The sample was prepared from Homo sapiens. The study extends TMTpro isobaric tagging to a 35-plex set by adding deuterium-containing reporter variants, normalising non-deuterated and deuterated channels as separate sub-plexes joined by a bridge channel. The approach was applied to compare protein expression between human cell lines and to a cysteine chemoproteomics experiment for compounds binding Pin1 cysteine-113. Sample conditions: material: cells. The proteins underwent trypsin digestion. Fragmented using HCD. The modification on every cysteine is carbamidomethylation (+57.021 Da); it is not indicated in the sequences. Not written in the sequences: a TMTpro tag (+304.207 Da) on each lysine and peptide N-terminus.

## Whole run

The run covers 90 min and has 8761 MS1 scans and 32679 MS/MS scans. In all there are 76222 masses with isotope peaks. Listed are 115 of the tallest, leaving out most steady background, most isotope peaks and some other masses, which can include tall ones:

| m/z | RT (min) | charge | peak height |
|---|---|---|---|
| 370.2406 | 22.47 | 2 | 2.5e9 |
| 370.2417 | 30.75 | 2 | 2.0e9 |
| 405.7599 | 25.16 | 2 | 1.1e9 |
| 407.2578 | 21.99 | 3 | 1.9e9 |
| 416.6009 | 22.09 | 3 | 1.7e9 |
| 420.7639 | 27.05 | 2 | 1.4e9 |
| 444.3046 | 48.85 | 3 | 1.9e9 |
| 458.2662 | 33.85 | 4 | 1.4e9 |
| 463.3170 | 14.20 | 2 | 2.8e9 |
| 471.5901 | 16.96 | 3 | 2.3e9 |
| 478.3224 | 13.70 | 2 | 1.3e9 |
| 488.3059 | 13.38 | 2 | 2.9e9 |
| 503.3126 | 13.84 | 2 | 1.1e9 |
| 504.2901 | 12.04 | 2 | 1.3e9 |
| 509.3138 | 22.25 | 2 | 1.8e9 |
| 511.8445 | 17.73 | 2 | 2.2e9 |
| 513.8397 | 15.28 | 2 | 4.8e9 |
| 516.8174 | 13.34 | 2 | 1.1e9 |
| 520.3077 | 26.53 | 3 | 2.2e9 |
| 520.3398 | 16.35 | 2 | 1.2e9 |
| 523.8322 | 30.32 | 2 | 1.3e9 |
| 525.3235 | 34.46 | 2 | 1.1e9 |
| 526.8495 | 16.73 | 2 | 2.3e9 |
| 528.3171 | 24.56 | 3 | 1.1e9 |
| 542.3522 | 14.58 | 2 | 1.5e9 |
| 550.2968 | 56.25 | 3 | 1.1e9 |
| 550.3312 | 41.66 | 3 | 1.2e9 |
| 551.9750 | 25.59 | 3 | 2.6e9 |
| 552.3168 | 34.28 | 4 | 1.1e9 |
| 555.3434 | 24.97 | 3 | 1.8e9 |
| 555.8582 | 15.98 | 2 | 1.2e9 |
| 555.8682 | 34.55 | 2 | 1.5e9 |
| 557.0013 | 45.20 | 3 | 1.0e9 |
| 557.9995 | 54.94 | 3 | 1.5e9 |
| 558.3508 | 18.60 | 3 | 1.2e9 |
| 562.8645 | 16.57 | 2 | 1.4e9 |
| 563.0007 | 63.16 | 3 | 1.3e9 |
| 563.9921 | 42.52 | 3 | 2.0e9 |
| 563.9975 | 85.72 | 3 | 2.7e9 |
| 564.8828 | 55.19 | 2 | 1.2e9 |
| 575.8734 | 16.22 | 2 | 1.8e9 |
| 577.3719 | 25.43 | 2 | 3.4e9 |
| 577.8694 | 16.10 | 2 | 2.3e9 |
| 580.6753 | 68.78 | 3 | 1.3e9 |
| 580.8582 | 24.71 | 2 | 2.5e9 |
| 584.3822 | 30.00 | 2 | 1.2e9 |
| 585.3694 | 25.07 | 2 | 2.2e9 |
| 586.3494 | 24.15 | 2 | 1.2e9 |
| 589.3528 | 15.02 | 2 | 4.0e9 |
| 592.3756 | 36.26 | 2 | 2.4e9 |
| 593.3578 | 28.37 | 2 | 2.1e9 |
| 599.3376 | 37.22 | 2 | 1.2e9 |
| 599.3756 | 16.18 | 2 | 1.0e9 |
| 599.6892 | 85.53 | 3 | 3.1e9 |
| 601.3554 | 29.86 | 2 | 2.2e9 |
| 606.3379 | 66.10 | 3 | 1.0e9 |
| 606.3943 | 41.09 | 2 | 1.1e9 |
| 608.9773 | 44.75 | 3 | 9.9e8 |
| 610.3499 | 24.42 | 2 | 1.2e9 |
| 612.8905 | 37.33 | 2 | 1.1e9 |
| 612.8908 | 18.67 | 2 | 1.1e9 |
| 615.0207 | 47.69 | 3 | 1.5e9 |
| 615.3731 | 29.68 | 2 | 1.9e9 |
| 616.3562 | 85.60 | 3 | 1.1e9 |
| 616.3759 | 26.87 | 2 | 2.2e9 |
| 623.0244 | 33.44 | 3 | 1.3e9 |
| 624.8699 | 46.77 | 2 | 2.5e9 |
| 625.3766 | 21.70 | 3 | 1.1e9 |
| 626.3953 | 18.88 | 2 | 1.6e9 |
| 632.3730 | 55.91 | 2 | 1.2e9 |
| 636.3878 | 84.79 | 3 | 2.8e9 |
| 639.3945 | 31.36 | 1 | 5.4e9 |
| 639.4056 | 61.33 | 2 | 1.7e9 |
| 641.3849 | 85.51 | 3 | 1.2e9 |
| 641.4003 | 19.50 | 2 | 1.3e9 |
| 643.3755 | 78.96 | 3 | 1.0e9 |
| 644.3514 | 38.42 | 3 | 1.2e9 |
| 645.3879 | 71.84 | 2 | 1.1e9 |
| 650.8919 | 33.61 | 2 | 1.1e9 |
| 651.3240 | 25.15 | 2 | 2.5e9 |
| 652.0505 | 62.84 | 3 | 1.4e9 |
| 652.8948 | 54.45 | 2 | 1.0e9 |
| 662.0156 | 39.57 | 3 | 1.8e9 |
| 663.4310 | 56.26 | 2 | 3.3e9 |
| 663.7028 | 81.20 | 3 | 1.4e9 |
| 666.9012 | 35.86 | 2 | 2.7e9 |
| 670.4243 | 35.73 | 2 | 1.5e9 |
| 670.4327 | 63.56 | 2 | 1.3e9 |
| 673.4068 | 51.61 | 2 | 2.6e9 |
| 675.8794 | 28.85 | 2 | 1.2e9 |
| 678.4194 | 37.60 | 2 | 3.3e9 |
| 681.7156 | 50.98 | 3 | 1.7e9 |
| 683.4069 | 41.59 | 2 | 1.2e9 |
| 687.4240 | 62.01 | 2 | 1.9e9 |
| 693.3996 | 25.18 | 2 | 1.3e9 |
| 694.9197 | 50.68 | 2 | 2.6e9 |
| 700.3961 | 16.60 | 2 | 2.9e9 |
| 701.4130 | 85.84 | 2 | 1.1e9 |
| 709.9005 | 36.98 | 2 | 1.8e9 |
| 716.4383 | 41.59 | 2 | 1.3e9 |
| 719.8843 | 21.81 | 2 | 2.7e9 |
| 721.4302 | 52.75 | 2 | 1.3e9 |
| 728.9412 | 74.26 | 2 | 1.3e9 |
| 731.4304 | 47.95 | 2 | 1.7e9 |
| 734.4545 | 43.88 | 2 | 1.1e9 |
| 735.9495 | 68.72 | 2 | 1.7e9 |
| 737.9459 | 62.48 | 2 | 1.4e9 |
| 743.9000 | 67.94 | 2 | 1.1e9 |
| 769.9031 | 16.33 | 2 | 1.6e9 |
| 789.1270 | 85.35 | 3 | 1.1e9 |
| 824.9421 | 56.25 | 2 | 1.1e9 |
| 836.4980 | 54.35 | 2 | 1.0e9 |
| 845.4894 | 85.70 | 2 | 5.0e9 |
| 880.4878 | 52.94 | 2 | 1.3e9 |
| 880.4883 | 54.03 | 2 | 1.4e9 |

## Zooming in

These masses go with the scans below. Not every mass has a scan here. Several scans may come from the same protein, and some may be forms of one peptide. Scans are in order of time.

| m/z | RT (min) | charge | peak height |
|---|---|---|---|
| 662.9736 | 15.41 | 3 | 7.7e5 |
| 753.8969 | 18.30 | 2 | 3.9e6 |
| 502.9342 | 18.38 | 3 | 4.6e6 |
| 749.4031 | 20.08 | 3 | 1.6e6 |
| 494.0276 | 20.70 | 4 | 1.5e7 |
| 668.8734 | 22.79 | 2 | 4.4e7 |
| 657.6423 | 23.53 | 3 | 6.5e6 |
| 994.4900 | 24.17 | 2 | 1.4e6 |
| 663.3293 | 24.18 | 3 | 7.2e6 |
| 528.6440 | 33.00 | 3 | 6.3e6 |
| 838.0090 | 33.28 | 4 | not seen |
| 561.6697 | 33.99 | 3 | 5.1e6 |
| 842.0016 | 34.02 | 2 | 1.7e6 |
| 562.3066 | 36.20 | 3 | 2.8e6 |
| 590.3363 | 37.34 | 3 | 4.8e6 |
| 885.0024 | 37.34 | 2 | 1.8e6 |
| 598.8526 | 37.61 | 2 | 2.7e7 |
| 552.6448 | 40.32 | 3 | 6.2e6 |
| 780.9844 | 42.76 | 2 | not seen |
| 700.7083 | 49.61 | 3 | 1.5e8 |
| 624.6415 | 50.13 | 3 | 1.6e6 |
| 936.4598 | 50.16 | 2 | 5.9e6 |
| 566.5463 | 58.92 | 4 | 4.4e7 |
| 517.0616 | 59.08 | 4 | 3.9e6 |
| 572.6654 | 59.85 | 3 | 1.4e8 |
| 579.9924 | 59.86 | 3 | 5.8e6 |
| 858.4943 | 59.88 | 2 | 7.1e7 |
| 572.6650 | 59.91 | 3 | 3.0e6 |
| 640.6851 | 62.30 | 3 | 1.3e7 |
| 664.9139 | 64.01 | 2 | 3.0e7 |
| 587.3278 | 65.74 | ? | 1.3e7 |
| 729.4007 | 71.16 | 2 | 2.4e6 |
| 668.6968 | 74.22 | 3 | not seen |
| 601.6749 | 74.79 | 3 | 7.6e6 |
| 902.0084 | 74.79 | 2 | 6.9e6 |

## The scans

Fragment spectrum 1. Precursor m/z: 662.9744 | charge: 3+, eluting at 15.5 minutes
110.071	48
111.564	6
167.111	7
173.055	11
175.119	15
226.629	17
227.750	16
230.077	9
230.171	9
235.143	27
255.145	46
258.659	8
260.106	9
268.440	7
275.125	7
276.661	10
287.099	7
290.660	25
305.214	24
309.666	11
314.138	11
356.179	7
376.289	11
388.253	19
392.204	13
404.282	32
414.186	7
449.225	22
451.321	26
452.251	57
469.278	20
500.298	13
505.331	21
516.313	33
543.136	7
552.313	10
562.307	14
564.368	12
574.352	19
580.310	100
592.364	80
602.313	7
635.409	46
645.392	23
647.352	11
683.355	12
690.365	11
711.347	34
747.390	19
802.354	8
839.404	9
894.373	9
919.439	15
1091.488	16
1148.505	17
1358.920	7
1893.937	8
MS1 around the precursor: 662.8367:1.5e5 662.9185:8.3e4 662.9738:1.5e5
Sequences that fit:
1. M[+15.9949]QMQGGDGDGGALGHHV - near certain, 99%
From: Septin-2 (SEPTIN2, Q15019)
Ion assignments: b2 (580.310), b1 (452.251), imm. H (110.071), y2 (255.145), b3 (711.347), b2-CH4SO (516.313), tag ion (305.214), y4 (449.225), y8 (747.390), y13 (1148.505), y12 (1091.488), y10 (919.439), y5 (562.307), y3 (392.204), a3 (683.355), b3-CH4SO (647.352), y7 (690.365), a2 (552.313), GGD internal (230.077), b4 (839.404), GGDG internal (287.099)

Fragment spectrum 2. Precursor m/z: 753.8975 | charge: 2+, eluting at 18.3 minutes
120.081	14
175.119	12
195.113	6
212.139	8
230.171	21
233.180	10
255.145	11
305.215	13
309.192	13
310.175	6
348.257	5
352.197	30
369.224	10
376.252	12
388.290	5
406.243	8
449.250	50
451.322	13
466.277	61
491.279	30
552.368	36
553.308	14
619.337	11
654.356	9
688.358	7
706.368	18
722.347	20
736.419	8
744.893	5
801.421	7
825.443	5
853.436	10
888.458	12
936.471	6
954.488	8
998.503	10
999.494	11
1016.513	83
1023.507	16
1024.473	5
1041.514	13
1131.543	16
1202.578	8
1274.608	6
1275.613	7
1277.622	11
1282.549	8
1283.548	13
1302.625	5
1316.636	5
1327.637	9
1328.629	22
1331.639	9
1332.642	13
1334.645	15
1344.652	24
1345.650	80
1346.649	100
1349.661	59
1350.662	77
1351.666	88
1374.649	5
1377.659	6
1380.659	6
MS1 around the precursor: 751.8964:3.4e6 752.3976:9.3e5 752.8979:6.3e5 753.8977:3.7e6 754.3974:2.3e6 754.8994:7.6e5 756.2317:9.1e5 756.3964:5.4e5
Sequences that fit:
1. ADQSFTSPPPR - near certain, 99%
From: Transcription initiation factor TFIID subunit 9B (TAF9B, Q9HBM6) (or a close relative)
Ion assignments: y9 (1016.513), y4 (466.277), y4-NH3 (449.250), b2 (491.279), y3-NH3 (352.197), b4 (706.368), b7-H2O (1023.507), y10 (1131.543), imm. F (120.081), y5 (553.308), tag ion (305.215), b7 (1041.514), b1 (376.252), y8 (888.458), y1 (175.119), b3 (619.337), y2-NH3 (255.145), y9-NH3 (999.494), b5 (853.436), y9-H2O (998.503), y3 (369.224), y6 (654.356), b6 (954.488), b4-H2O (688.358), y7 (801.421), b6-H2O (936.471), PP internal (195.113), p-H2O²⁺ (744.893), a1 (348.257), a5 (825.443)

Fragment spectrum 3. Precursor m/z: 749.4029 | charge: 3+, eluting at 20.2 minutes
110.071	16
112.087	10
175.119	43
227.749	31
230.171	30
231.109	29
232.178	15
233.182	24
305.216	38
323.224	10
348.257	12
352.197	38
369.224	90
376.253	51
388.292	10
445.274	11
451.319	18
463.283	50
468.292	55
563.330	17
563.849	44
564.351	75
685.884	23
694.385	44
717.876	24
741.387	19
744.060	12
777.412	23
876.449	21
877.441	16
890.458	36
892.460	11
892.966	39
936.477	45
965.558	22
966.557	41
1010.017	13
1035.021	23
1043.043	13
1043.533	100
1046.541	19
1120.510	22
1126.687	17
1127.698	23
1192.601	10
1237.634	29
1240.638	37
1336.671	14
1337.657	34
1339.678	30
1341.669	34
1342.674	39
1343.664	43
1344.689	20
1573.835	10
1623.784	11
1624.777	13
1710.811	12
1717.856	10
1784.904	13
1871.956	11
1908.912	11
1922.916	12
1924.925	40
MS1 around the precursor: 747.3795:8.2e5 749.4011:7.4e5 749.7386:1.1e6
Sequences that fit:
1. ASPNSDEDKPEVPPR - near certain, 99%
From: ERBB receptor feedback inhibitor 1 (ERRFI1, Q9UJM3)
Ion assignments: y3 (369.224), y4 (468.292), b1 (376.253), b2 (463.283), y7²⁺ (563.849), y6 (694.385), y1 (175.119), tag ion (305.216), y3-NH3 (352.197), y9²⁺ (685.884), y7 isotope (1127.698), b8 (1120.510), y7 (1126.687), a1 (348.257), y13²⁺ (892.460), b2-H2O (445.274), imm. R-NH3 (112.087)

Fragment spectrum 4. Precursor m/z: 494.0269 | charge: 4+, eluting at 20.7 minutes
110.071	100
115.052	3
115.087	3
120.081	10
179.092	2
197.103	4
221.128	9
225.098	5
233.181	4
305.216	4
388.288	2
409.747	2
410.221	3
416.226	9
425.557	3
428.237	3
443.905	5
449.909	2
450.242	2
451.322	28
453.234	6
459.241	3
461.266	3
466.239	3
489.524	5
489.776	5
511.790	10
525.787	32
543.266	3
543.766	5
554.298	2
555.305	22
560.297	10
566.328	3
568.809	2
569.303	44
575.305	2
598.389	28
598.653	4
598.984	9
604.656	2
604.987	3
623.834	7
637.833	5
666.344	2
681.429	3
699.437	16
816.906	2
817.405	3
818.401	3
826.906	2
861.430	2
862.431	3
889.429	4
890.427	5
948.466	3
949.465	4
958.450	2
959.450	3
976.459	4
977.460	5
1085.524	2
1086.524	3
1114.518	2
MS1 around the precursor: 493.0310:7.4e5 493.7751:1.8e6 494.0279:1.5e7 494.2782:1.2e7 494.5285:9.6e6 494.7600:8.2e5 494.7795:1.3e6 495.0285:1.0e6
Sequences that fit:
1. GFGR[+14.0157]GGAESHTFK - very likely, 85%
From: Cysteine-rich protein 1 (CRIP1, P50238)
Ion assignments: imm. H (110.071), b9²⁺ (569.303), b8²⁺ (525.787), y1 (451.322), y2 (598.389), y3 (699.437), b9-H2O²⁺ (560.297), imm. F (120.081), p-NH3⁴⁺ (489.776), b10²⁺ (637.833), p-H2O⁴⁺ (489.524), SH internal (225.098), SH-CO internal (197.103), tag ion (305.216), b11³⁺ (459.241), b10³⁺ (425.557), b7²⁺ (461.266), y3-H2O (681.429), b3 (566.328), GG internal (115.052), y4-H2O²⁺ (409.747)

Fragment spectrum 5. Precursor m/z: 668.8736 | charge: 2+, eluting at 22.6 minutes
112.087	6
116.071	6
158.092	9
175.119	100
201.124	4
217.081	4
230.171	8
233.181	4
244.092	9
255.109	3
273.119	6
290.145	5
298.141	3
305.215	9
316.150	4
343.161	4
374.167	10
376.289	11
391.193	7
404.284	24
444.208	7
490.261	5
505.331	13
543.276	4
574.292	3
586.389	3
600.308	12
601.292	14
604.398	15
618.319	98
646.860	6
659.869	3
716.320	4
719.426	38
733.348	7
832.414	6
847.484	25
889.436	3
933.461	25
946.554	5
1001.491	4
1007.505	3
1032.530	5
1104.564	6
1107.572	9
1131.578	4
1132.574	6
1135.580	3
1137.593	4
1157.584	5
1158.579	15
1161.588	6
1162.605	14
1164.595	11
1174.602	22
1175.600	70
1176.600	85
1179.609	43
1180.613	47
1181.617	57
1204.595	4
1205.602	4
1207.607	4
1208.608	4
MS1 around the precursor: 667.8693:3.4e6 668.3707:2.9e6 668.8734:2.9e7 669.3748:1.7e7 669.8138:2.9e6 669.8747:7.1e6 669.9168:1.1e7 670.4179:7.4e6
Sequences that fit:
1. VTVDQVTDR - near certain, 99%
From: NHL repeat-containing protein 2 (NHLRC2, Q8NBF2)
Ion assignments: y1 (175.119), y5 (618.319), b4 (719.426), b5 (847.484), y8 (933.461), b1 (404.284), b3 (604.398), y5-NH3 (601.292), b2 (505.331), y5-H2O (600.308), a1 (376.289), y3-NH3 (374.167), y1-NH3 (158.092), tag ion (305.215), DQ internal (244.092), TVDQ internal (444.208), y6 (733.348), y3 (391.193), y2-NH3 (273.119), imm. R-NH3 (112.087), y7 (832.414), b6 (946.554), y2 (290.145), y4 (490.261), TV internal (201.124), VDQ internal (343.161), TD internal (217.081), y6-NH3 (716.320), TVD internal (316.150), p-H2O²⁺ (659.869), b3-H2O (586.389), TVD-H2O internal (298.141)

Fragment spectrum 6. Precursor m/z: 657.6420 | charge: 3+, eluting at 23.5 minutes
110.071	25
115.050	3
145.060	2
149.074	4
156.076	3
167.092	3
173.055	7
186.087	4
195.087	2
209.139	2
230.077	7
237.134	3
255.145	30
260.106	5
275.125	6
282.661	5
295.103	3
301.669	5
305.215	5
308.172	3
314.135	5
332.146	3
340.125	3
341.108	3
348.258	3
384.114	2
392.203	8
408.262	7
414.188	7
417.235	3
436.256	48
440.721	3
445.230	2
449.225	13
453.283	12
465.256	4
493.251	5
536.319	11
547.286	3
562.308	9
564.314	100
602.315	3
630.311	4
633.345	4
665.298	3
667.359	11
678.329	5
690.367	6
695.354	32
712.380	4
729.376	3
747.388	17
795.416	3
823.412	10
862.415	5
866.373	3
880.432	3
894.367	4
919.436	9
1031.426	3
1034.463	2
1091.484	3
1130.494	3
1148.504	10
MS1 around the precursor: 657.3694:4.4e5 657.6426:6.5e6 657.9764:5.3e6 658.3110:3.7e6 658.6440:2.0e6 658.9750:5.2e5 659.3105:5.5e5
Against scan 1, the neutral mass is about 16.00 Da lighter. Shared peaks include that scan's y3, y4, y5, y7, y8, y10, y12 and y13. Shifted by that mass: that scan's b1 to 436.256, b2 to 564.314, b3 to 695.354, b4 to 823.412.
Sequences that fit:
1. MQMQGGDGDGGALGHHV - near certain, 99%
From: Septin-2 (SEPTIN2, Q15019)
Ion assignments: b2 (564.314), b1 (436.256), b3 (695.354), y2 (255.145), imm. H (110.071), y8 (747.388), y4 (449.225), a2 (536.319), a3 (667.359), b4 (823.412), y13 (1148.504), y5 (562.308), y10 (919.436), y3 (392.203), GGD internal (230.077), GD internal (173.055), a1 (408.262), HH internal (275.125), y7 (690.367), tag ion (305.215), QM internal (260.106), b3-NH3 (678.329), y9 (862.415), QG internal (186.087), y6 (633.345), b5 (880.432), y12 (1091.484), GH-CO internal (167.092), GHH internal (332.146), y13-H2O (1130.494), GG internal (115.050), a4 (795.416), y2-H2O (237.134), LGH internal (308.172), b2-NH3 (547.286), GD-CO internal (145.060), y11 (1034.463), LGHH internal (445.230), GH internal (195.087)

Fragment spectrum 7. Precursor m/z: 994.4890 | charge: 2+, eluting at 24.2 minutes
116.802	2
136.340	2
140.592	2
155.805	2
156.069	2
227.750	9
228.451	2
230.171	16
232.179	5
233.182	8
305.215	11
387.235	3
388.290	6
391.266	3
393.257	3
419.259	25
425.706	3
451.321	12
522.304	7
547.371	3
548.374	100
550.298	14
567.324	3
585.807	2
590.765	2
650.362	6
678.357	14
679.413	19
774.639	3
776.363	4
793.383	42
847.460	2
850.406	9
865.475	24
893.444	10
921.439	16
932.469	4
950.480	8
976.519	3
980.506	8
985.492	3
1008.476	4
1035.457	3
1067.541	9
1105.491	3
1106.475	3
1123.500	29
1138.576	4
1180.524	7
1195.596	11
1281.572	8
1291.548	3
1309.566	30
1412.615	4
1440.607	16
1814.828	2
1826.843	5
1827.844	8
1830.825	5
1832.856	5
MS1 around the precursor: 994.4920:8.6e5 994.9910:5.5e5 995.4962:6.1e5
Sequences that fit:
1. NMQDGASDGEMPK - near certain, 99%
From: Katanin p60 ATPase-containing subunit A-like 1 (KATNAL1, Q9BW62)
Ion assignments: y2 (548.374), b4 (793.383), b10 (1309.566), b8 (1123.500), b1 (419.259), y5 (865.475), y3 (679.413), b11 (1440.607), b6 (921.439), b3 (678.357), b2 (550.298), y1 (451.321), tag ion (305.215), y9 (1195.596), a6 (893.444), b5 (850.406), y7 (1067.541), a10 (1281.572), y6 (980.506), b9 (1180.524), a2 (522.304), a3 (650.362), y8 (1138.576), a11 (1412.615), b7 (1008.476), b4-NH3 (776.363), b8-NH3 (1106.475), b10-H2O (1291.548), a1 (391.266), b8-H2O (1105.491), p-H2O²⁺ (985.492), y5-H2O (847.460)

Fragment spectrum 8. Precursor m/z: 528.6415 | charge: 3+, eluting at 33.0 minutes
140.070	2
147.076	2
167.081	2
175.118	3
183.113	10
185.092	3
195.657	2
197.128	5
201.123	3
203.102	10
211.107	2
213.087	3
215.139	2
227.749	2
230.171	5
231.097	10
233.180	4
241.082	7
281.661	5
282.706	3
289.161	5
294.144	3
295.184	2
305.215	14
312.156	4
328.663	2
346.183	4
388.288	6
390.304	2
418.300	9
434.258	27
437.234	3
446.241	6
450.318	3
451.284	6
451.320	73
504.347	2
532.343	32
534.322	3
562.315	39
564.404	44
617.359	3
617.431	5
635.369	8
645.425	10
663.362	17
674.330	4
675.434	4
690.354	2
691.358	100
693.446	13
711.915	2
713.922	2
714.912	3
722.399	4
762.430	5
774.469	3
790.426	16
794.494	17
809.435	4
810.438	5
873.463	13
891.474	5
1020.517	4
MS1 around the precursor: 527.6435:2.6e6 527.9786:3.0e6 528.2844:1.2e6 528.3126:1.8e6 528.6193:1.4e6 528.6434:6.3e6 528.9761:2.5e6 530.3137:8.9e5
Sequences that fit:
1. EQEVTELK - near certain, 99%
From: Myosin-14 (MYH14, Q7Z406)
Ion assignments: b3 (691.358), y1 (451.320), y2 (564.404), b2 (562.315), b1 (434.258), y4 (794.494), a3 (663.362), b4 (790.426), tag ion (305.215), b5-H2O (873.463), y3 (693.446), TE internal (231.097), VT-H2O internal (183.113), TE-CO internal (203.102), a4 (762.430), b5 (891.474), b6 (1020.517), y3-H2O (675.434), b3-NH3 (674.330), VT internal (201.123), TE-H2O internal (213.087), a2 (534.322), y2²⁺ (282.706)

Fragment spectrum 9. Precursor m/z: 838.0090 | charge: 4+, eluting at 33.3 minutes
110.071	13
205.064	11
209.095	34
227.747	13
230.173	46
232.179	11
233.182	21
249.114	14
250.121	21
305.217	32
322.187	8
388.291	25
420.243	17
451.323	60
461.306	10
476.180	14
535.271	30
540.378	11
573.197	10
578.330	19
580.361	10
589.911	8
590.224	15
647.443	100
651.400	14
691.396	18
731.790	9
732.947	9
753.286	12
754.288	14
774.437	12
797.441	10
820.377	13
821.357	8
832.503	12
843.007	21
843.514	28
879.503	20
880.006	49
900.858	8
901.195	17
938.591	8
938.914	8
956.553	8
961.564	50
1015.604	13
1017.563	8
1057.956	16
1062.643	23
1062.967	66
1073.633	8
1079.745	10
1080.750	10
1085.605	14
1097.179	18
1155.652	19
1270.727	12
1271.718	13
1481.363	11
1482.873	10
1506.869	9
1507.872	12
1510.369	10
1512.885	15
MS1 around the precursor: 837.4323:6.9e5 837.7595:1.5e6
Sequences that fit:
1. DDSTKPKPEEEVKPVK picked at isotope +2 - near certain, 99%
From: BRO1 domain-containing protein BROX (BROX, Q5VW32)
Ion assignments: y3 (647.443), y1 (451.323), tag ion (305.217), b2 (535.271), b7²⁺ isotope (843.514), b7²⁺ (843.007), b5²⁺ (578.330), b5 (1155.652), b13³⁺ isotope (901.195), b1 (420.243), y4²⁺ (540.378), y4 isotope (1080.750), y4 (1079.745), y5²⁺ (589.911), b13³⁺ (900.858)

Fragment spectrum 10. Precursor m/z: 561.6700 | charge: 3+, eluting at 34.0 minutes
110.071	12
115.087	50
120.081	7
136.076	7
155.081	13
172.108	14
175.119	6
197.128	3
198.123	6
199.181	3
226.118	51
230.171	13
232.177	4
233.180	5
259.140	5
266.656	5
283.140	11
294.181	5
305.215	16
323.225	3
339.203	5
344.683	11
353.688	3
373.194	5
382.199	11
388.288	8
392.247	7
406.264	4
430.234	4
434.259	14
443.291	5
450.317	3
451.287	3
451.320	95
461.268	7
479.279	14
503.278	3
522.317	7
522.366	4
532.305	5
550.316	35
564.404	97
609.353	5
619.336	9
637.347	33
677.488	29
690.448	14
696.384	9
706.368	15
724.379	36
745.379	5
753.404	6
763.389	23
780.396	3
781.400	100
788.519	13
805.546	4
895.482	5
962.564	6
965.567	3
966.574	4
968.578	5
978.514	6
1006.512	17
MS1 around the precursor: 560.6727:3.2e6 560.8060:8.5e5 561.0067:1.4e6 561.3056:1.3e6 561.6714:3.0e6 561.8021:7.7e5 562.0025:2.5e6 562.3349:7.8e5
Sequences that fit:
1. SSASSGPQILK - near certain, 99%
From: Integrin alpha-5 (ITGA5, P08648)
Ion assignments: b6 (781.400), y2 (564.404), y1 (451.320), PQ internal (226.118), b5 (724.379), b3 (550.316), b4 (637.347), y3 (677.488), b6-H2O (763.389), b8 (1006.512), tag ion (305.215), b5-H2O (706.368), b2 (479.279), y4-NH3 (788.519), GP internal (155.081), GPQ internal (283.140), a5 (696.384), b4-H2O (619.336), b1 (392.247), a3 (522.317), b2-H2O (461.268), a8 (978.514), PQ-CO internal (198.123), a6 (753.404), PQI internal (339.203), y5-NH3²⁺ (443.291), b3-H2O (532.305), a4 (609.353), y4 (805.546), a2 (451.287)

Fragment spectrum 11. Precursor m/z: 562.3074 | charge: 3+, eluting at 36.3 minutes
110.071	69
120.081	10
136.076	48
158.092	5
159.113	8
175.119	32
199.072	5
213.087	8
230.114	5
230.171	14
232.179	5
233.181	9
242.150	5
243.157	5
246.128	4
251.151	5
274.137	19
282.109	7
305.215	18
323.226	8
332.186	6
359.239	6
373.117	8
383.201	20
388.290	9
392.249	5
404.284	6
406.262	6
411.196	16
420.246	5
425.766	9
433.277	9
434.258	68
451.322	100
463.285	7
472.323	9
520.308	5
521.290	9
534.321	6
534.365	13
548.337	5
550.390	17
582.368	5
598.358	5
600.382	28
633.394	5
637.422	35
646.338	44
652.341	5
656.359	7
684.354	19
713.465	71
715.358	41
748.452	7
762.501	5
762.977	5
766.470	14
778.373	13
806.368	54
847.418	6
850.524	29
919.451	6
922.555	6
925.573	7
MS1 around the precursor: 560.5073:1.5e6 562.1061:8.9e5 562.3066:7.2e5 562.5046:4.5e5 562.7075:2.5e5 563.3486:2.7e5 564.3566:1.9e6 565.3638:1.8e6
Sequences that fit:
1. EPDCLESVK - near certain, 99%
From: Protein timeless homolog (TIMELESS, Q9UNS1)
Ion assignments: y1 (451.322), b1 (434.258), b4 (806.368), b3 (646.338), y3 (637.422), tag ion (305.215), y2 (550.390), y4 (766.470), a4 (778.373), PDC internal (373.117), y4-H2O (748.452), b5 (919.451), a1 (406.262)

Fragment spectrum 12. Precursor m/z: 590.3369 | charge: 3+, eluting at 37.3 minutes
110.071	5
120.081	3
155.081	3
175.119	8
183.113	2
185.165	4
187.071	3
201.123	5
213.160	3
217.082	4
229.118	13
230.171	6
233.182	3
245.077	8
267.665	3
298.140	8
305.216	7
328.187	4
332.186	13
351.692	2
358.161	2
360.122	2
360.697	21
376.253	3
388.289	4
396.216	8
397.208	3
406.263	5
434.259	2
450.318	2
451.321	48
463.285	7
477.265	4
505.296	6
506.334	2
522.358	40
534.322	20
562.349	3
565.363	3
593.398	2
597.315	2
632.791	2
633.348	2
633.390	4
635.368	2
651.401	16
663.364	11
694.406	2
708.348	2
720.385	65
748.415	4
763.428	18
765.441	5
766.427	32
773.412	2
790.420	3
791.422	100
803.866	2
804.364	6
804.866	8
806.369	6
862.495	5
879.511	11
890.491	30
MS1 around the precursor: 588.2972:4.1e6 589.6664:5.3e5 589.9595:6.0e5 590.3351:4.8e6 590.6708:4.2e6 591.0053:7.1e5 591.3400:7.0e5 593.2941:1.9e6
Sequences that fit:
1. TGAEGAVLDEAK - near certain, 99%
From: Kinesin-1 heavy chain (KIF5B, P33176) (or a close relative)
Ion assignments: b6 (791.422), b5 (720.385), y1 (451.321), y2 (522.358), y4 (766.427), b7 (890.491), b3 (534.322), a6 (763.428), y3 (651.401), LD internal (229.118), b4 (663.364), y5 (879.511), DE internal (245.077), tag ion (305.216), b2 (463.285), a7 (862.495), b1 (406.263), LD-CO internal (201.123), DE-CO internal (217.082), VL-CO internal (185.165), y4-H2O (748.415), VLD internal (328.187), y3-H2O (633.390), EG internal (187.071), VL internal (213.160), b6-H2O (773.412), LDE internal (358.161), a4 (635.368)

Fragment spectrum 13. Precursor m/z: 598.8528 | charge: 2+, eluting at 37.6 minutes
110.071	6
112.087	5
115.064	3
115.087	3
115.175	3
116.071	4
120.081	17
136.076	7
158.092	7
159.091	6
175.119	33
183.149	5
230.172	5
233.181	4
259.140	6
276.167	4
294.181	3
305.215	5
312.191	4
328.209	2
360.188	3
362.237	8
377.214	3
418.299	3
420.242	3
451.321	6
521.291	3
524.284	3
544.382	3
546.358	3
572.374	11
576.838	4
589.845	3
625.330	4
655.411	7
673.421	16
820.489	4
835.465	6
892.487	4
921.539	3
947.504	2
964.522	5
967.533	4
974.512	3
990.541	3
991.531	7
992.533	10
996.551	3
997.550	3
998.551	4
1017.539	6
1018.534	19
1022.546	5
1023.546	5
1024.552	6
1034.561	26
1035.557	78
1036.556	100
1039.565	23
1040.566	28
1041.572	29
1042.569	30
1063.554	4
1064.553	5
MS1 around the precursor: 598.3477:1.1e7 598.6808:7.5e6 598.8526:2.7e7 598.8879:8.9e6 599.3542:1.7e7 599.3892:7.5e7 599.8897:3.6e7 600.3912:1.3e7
Sequences that fit:
1. GPLTFTTR - near certain, 99%
From: Myosin-14 (MYH14, Q7Z406)
Ion assignments: y1 (175.119), imm. F (120.081), b4 (673.421), b3 (572.374), b1 (362.237), y1-NH3 (158.092), b4-H2O (655.411), y2-NH3 (259.140), y7 (835.465), tag ion (305.215), imm. R-NH3 (112.087), y2 (276.167), b5 (820.489), PLT internal (312.191), y5 (625.330), PLT-H2O internal (294.181), y4 (524.284), y3-NH3 (360.188), y3 (377.214), b6 (921.539), a3 (544.382), p-H2O²⁺ (589.845)

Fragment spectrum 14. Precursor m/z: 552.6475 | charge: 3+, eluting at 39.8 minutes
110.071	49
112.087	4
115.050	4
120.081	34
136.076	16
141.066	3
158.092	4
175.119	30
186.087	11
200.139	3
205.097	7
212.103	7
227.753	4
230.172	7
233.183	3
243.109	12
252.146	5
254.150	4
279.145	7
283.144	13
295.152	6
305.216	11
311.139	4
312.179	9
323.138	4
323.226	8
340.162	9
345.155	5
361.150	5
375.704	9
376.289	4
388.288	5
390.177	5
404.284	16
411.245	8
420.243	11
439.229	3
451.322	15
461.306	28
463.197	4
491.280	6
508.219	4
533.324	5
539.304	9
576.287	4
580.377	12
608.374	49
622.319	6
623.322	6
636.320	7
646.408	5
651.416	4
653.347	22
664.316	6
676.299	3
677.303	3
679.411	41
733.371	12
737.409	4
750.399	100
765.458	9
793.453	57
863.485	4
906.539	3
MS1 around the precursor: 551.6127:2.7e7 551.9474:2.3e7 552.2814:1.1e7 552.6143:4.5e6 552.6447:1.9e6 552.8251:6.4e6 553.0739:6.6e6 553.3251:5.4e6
Sequences that fit:
1. VGFANLPNQVHR - near certain, 99%
From: Septin-2 (SEPTIN2, Q15019)
Ion assignments: y6 (750.399), b5 (793.453), imm. H (110.071), b3 (608.374), b4 (679.411), imm. F (120.081), y1 (175.119), b2 (461.306), y5 (653.347), b1 (404.284), y6-NH3 (733.371), NQ internal (243.109), a3 (580.377), AN internal (186.087), tag ion (305.216), y6²⁺ (375.704), y2 (312.179), a5 (765.458), y4 (539.304), PNQ internal (340.162), y3 (411.245), GF internal (205.097), PN internal (212.103), y5-NH3 (636.320), y2-NH3 (295.152), GFAN internal (390.177), a4 (651.416), y7 (863.485), a1 (376.289), PNQVH internal (576.287), y1-NH3 (158.092), imm. R-NH3 (112.087), b6 (906.539), NLPN internal (439.229)

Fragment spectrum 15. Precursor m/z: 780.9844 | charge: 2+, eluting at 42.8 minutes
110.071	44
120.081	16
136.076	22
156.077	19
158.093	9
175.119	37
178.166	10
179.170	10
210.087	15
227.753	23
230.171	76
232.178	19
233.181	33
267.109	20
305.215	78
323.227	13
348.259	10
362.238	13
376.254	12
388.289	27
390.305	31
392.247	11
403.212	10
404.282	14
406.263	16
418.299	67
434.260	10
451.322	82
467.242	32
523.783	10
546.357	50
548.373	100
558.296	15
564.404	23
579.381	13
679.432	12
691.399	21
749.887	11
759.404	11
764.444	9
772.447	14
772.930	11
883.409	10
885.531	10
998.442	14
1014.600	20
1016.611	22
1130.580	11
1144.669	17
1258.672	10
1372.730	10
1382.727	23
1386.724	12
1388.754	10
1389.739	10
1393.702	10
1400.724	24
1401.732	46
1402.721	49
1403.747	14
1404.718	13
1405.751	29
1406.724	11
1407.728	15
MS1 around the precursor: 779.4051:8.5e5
Sequences that fit:
1. LQPELQPK - likely, 75%
From: Protein timeless homolog (TIMELESS, Q9UNS1), if the peptide is right
Ion assignments: y2 (548.373), y1 (451.322), tag ion (305.215), b1 (418.299), b2 (546.357), a1 (390.305), b4 (772.447), b5 (885.531)

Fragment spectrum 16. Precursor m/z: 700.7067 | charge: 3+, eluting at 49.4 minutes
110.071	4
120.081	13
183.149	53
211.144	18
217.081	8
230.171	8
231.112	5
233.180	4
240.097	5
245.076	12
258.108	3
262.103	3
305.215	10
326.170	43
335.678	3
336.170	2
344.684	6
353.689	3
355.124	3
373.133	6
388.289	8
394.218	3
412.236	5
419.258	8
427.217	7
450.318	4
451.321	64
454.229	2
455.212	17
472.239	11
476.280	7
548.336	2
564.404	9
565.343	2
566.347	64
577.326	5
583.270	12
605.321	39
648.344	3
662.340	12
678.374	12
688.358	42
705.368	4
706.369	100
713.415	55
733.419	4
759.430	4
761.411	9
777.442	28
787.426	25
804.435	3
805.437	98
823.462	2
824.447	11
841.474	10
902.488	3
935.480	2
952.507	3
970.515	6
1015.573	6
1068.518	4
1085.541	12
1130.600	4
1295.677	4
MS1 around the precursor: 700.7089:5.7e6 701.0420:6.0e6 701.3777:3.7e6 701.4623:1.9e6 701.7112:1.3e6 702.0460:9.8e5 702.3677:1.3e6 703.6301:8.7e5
Sequences that fit:
1. NGETVPIDEQFDK - near certain, 99%
From: Kinesin-1 heavy chain (KIF5B, P33176)
Ion assignments: b4 (706.369), b5 (805.437), y1 (451.321), y2 (566.347), y3 (713.415), PI-CO internal (183.149), PID internal (326.170), b4-H2O (688.358), b3 (605.321), a5 (777.442), b5-H2O (787.426), PI internal (211.144), PIDE internal (455.212), imm. F (120.081), DE internal (245.076), y6 (1085.541), a4 (678.374), PIDEQ internal (583.270), y4-NH3 (824.447), y4 (841.474), tag ion (305.215), b1 (419.258), DE-CO internal (217.081), ETVP internal (427.217), b2 (476.280), b7 (1015.573), y5 (970.515), DEQ internal (373.133), EQ-H2O internal (240.097), y4-H2O²⁺ (412.236), a3 (577.326), b8 (1130.600), y8 (1295.677), y6-NH3 (1068.518), y5-H2O (952.507), y8²⁺ (648.344), EQ internal (258.108), b6 (902.488), DEQ-H2O internal (355.124), y4-H2O (823.462), y2-H2O (548.336)

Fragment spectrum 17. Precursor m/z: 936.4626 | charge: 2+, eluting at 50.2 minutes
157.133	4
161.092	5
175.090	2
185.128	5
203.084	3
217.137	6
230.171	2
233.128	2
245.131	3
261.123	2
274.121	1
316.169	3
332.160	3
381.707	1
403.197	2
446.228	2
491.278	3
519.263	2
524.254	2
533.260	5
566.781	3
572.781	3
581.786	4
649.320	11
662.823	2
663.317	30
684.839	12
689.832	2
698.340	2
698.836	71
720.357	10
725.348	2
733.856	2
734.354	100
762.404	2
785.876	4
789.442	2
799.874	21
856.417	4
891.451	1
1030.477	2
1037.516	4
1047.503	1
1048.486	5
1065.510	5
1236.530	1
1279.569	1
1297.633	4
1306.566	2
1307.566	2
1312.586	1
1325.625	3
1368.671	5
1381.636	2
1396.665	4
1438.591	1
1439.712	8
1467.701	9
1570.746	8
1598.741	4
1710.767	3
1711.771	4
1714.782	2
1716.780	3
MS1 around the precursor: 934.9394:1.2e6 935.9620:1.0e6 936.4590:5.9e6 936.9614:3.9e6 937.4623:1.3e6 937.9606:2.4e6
Sequences that fit:
1. ADRDESSPYAAMLAA - near certain, 99%
From: Small ribosomal subunit protein uS11 (RPS14, P62263)
Ion assignments: b11²⁺ (734.354), b10²⁺ (698.836), b9²⁺ (663.317), b12²⁺ (799.874), b11 (1467.701), a11 (1439.712), a12 (1570.746), ML-CO internal (217.137), LA internal (185.128), y2 (161.092), a10 (1368.671), b7-NH3 (1048.486), b7 (1065.510), b7²⁺ (533.260), b12 (1598.741), b8²⁺ (581.786), b10 (1396.665), b13²⁺ (856.417), a9 (1297.633), LA-CO internal (157.133), a7 (1037.516), AML internal (316.169), ML internal (245.131), PYA internal (332.160), AM internal (203.084), b9 (1325.625), b8-H2O²⁺ (572.781), b2 (491.278), b10-H2O²⁺ (689.832), PYAA internal (403.197), b4 (762.404), b11-H2O²⁺ (725.348), y13 (1381.636), PY internal (261.123), AM-CO internal (175.090), PY-CO internal (233.128), b7-H2O²⁺ (524.254), b5 (891.451), b7-H2O (1047.503), AAM internal (274.121)

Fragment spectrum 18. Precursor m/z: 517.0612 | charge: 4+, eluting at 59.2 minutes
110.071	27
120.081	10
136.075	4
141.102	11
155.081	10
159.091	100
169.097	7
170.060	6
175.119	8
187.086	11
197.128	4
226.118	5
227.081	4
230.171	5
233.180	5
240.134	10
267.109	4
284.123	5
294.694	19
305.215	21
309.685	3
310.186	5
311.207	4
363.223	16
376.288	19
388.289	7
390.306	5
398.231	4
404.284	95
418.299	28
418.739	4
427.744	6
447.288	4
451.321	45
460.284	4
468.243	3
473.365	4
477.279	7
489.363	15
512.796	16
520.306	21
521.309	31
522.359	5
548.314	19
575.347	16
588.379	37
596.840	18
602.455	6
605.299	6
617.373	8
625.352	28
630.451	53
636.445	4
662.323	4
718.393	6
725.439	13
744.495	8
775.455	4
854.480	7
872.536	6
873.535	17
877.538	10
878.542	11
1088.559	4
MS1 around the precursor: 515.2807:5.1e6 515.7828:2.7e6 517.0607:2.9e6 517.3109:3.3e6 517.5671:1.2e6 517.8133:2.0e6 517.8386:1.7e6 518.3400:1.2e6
Sequences that fit:
1. VLLWGPAAVEHHK - near certain, 99%
From: Nucleolar pre-ribosomal-associated protein 1 (URB1, O60287)
Ion assignments: imm. W (159.091), b1 (404.284), b3 (630.451), y1 (451.321), y2 (588.379), y9²⁺ (625.352), imm. H (110.071), tag ion (305.215), y2²⁺ (294.694), y7²⁺ (548.314), a1 (376.288), y8²⁺ (596.840), y3²⁺ (363.223), y6²⁺ (512.796), y3 (725.439), PA-CO internal (141.102), PAA internal (240.134), GP internal (155.081), PA internal (169.097), y5²⁺ (477.279), y4 (854.480), y4²⁺ (427.744), a3 (602.455), y10²⁺ (718.393), GPA internal (226.118), y8³⁺ (398.231), EH internal (267.109), y4-H2O²⁺ (418.739), PAAVE internal (468.243)

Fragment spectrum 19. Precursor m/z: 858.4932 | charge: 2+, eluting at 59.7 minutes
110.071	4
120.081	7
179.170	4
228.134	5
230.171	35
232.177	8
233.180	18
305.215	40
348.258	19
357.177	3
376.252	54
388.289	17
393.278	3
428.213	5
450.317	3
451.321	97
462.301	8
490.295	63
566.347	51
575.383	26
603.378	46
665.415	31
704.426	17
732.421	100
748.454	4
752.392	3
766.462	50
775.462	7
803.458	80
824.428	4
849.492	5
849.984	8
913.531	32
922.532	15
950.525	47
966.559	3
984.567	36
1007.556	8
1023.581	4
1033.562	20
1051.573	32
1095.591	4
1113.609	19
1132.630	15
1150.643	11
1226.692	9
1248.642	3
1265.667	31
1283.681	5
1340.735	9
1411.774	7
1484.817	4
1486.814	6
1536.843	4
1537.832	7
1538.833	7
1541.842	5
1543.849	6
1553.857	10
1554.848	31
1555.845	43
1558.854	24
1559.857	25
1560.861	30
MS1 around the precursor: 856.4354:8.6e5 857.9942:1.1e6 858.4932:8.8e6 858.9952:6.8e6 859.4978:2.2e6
Sequences that fit:
1. ANLEAFTVDK - near certain, 99%
From: Kinesin-1 heavy chain (KIF5B, P33176)
Ion assignments: b4 (732.421), y1 (451.321), b5 (803.458), b2 (490.295), b1 (376.252), y2 (566.347), y4 (766.462), b6 (950.525), b3 (603.378), tag ion (305.215), y6 (984.567), y5 (913.531), b7 (1051.573), y3 (665.415), b9 (1265.667), a3 (575.383), b7-H2O (1033.562), a1 (348.258), y7 (1113.609), a4 (704.426), b8-H2O (1132.630), a6 (922.532), b8 (1150.643), y9 (1340.735), y8 (1226.692), p-NH3²⁺ (849.984), a2 (462.301), a5 (775.462), imm. F (120.081), NLEA internal (428.213), NL internal (228.134), p-H2O²⁺ (849.492), y7-H2O (1095.591), a7 (1023.581), y4-H2O (748.454), NLE internal (357.177), b9-NH3 (1248.642), y6-H2O (966.559)

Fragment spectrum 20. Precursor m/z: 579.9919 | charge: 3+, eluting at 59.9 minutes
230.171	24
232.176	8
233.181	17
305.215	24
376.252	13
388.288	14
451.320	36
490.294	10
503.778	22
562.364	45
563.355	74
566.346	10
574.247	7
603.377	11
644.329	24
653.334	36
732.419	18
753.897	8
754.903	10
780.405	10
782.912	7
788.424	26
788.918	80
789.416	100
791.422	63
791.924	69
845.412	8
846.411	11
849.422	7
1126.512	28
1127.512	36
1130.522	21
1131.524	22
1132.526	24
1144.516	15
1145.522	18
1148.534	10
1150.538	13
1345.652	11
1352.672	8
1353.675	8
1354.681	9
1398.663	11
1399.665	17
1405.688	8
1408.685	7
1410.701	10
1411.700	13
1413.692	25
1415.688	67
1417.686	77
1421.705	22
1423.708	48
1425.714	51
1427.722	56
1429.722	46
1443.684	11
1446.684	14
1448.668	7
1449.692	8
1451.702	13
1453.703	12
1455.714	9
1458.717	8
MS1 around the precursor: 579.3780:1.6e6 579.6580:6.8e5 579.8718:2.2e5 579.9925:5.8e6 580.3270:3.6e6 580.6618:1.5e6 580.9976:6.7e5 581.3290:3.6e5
Sequences that fit:
1. ANLEAFTVDK, carrying a sodium ion in place of a proton (+21.982 Da) at an undetermined site - long shot, 30%
From: Kinesin-1 heavy chain (KIF5B, P33176), if the peptide is right
Ion assignments: y1 (451.320), tag ion (305.215), y6²⁺ (503.778), b4 (732.419), b1 (376.252), b3 (603.377), b2 (490.294)

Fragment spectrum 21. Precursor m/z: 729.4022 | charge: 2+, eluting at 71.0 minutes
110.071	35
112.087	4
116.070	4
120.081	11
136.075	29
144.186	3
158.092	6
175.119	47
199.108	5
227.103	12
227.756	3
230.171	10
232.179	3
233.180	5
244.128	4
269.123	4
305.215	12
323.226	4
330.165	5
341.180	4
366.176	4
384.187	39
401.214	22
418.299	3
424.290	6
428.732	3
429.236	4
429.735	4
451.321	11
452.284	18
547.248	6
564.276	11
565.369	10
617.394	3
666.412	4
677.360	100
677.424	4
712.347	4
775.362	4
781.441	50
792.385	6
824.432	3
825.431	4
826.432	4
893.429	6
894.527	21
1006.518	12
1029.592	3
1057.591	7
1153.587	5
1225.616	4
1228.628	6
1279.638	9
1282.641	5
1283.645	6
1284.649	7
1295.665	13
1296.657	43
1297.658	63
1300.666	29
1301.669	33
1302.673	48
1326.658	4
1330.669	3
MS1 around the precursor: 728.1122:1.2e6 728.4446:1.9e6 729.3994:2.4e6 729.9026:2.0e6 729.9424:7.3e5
Sequences that fit:
1. FLTDLYPER - near certain, 99%
From: Septin-2 (SEPTIN2, Q15019)
Ion assignments: y5 (677.360), b4 (781.441), y1 (175.119), y3-NH3 (384.187), imm. Y (136.075), y3 (401.214), b5 (894.527), b1 (452.284), PE internal (227.103), tag ion (305.215), y8 (1006.518), imm. F (120.081), y4 (564.276), b2 (565.369), b6 (1057.591), y7 (893.429), a1 (424.290), y1-NH3 (158.092), y6 (792.385), y4-NH3 (547.248), PE-CO internal (199.108), LTD internal (330.165), imm. R-NH3 (112.087), y6-NH3 (775.362), b3 (666.412), a6 (1029.592)

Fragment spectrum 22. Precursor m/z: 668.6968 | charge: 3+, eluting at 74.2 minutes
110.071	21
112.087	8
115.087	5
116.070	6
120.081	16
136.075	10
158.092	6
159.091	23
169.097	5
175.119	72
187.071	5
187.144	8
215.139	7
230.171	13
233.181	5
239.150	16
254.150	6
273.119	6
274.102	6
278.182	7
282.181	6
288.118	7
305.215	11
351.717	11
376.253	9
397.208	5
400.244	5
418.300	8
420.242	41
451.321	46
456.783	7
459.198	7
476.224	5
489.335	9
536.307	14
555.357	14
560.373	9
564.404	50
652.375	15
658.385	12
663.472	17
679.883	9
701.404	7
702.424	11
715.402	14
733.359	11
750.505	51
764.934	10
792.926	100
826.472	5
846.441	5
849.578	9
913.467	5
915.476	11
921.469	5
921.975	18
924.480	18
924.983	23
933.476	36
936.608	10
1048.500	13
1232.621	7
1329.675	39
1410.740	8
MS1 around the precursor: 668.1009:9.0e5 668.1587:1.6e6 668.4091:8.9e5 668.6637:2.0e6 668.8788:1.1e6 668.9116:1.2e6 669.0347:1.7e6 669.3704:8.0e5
Sequences that fit:
1. DVRPALDSLSAVWDR - near certain, 99%
From: Holocytochrome c-type synthase (HCCS, P53701)
Ion assignments: y14²⁺ (792.926), y1 (175.119), b1 (420.242), y12 (1329.675), y8 (933.476), imm. W (159.091), b7²⁺ (536.307), b11²⁺ (715.402), y9 (1048.500), b3-NH3 (658.385), tag ion (305.215), y6 (733.359), b12²⁺ (764.934), b10²⁺ (679.883), imm. R-NH3 (112.087), y3-NH3 (459.198), y11 (1232.621), PAL internal (282.181), y1-NH3 (158.092), y2-NH3 (273.119), y3 (476.224), PALD internal (397.208), PA internal (169.097), b5-NH3 (826.472), y7 (846.441)

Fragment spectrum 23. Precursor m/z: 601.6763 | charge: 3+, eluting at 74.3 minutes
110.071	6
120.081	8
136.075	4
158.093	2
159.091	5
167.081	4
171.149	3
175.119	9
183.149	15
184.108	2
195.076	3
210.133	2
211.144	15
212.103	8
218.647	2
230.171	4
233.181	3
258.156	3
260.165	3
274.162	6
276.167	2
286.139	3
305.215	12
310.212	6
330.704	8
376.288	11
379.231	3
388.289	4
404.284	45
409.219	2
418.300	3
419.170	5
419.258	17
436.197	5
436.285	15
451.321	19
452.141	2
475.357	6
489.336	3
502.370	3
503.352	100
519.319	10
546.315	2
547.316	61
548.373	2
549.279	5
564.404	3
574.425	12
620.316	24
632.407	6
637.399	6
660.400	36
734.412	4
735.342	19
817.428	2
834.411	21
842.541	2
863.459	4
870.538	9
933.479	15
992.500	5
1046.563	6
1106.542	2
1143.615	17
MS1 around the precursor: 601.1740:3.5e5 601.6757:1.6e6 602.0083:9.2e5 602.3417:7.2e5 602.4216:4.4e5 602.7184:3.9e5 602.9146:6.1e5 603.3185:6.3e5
Sequences that fit:
1. NQLPLVVDAICTR - near certain, 99%
From: Rabankyrin-5 (ANKFY1, Q9P2R3)
Ion assignments: b2 (547.316), b3 (660.400), y5 (620.316), y7 (834.411), y6 (735.342), b1 (419.258), y10 (1143.615), LP internal (211.144), y8 (933.479), LP-CO internal (183.149), tag ion (305.215), a2 (519.319), y1 (175.119), b5 (870.538), a3 (632.407), PLV internal (310.212), y9 (1046.563), y4 (549.279), y3 (436.197), y3-NH3 (419.170), y2-H2O (258.156), VDA internal (286.139), y1-NH3 (158.093), a5 (842.541), y2 (276.167)

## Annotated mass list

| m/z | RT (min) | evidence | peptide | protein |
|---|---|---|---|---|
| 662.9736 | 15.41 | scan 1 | M[+15.9949]QMQGGDGDGGALGHHV | SEPTIN2 |
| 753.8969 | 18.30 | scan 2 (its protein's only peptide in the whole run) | ADQSFTSPPPR | TAF9B (or a close relative) (rests on one peptide) |
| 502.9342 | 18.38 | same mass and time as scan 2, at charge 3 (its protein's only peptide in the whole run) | ADQSFTSPPPR | TAF9B (or a close relative) (rests on one peptide) |
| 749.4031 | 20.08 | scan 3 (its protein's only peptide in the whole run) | ASPNSDEDKPEVPPR | ERRFI1 (rests on one peptide) |
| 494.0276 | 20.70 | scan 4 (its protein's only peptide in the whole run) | GFGR[+14.0157]GGAESHTFK | CRIP1 (rests on one peptide) |
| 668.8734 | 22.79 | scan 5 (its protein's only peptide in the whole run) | VTVDQVTDR | NHLRC2 (rests on one peptide) |
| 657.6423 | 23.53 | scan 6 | MQMQGGDGDGGALGHHV | SEPTIN2 |
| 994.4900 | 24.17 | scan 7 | NMQDGASDGEMPK | KATNAL1 |
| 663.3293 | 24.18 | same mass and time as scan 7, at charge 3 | NMQDGASDGEMPK | KATNAL1 |
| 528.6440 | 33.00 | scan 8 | EQEVTELK | MYH14 |
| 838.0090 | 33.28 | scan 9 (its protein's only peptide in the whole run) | DDSTKPKPEEEVKPVK picked at isotope +2 | BROX (rests on one peptide) |
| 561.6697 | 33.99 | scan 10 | SSASSGPQILK | ITGA5 |
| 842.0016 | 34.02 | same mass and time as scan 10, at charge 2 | SSASSGPQILK | ITGA5 |
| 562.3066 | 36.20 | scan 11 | EPDCLESVK | TIMELESS |
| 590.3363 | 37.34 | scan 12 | TGAEGAVLDEAK | KIF5B (or a close relative) |
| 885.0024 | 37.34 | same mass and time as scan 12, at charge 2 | TGAEGAVLDEAK | KIF5B (or a close relative) |
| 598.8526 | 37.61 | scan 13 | GPLTFTTR | MYH14 |
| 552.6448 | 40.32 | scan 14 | VGFANLPNQVHR | SEPTIN2 |
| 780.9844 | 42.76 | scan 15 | LQPELQPK (uncertain) | TIMELESS, if the peptide is right |
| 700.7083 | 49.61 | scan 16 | NGETVPIDEQFDK | KIF5B |
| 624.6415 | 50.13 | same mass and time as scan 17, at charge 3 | ADRDESSPYAAMLAA | RPS14 |
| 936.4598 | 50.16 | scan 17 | ADRDESSPYAAMLAA | RPS14 |
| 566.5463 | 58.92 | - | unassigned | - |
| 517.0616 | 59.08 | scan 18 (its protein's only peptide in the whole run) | VLLWGPAAVEHHK | URB1 (rests on one peptide) |
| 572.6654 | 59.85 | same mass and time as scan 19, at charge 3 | ANLEAFTVDK | KIF5B |
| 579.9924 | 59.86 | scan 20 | ANLEAFTVDK, carrying a sodium ion in place of a proton (+21.982 Da) at an undetermined site (only a guess) | KIF5B, if the peptide is right |
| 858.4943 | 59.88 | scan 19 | ANLEAFTVDK | KIF5B |
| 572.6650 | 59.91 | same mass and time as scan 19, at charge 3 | ANLEAFTVDK | KIF5B |
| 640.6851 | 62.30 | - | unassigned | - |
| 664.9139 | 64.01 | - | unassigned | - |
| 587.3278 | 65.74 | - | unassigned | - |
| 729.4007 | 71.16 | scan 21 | FLTDLYPER | SEPTIN2 |
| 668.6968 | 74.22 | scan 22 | DVRPALDSLSAVWDR | HCCS |
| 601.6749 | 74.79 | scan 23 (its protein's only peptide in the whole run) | NQLPLVVDAICTR | ANKFY1 (rests on one peptide) |
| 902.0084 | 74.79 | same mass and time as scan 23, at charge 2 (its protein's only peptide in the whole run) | NQLPLVVDAICTR | ANKFY1 (rests on one peptide) |

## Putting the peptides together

- Scans 1, 6, 14 and 21: 3 peptides of Septin-2 (SEPTIN2, Q15019). These scans cover residues 18-29, 58-66 and 345-361 of its 361 residues.
- Scans 8 and 13: 2 peptides of Myosin-14 (MYH14, Q7Z406). These scans cover residues 1190-1197 and 1948-1955 of its 1995 residues.
- Scans 12, 16 and 19: 3 peptides of Kinesin-1 heavy chain (KIF5B, P33176). These scans cover residues 241-252, 370-382 and 385-394 of its 963 residues. 1 of the peptides could also come from a close relative. Scan 20 may belong here too.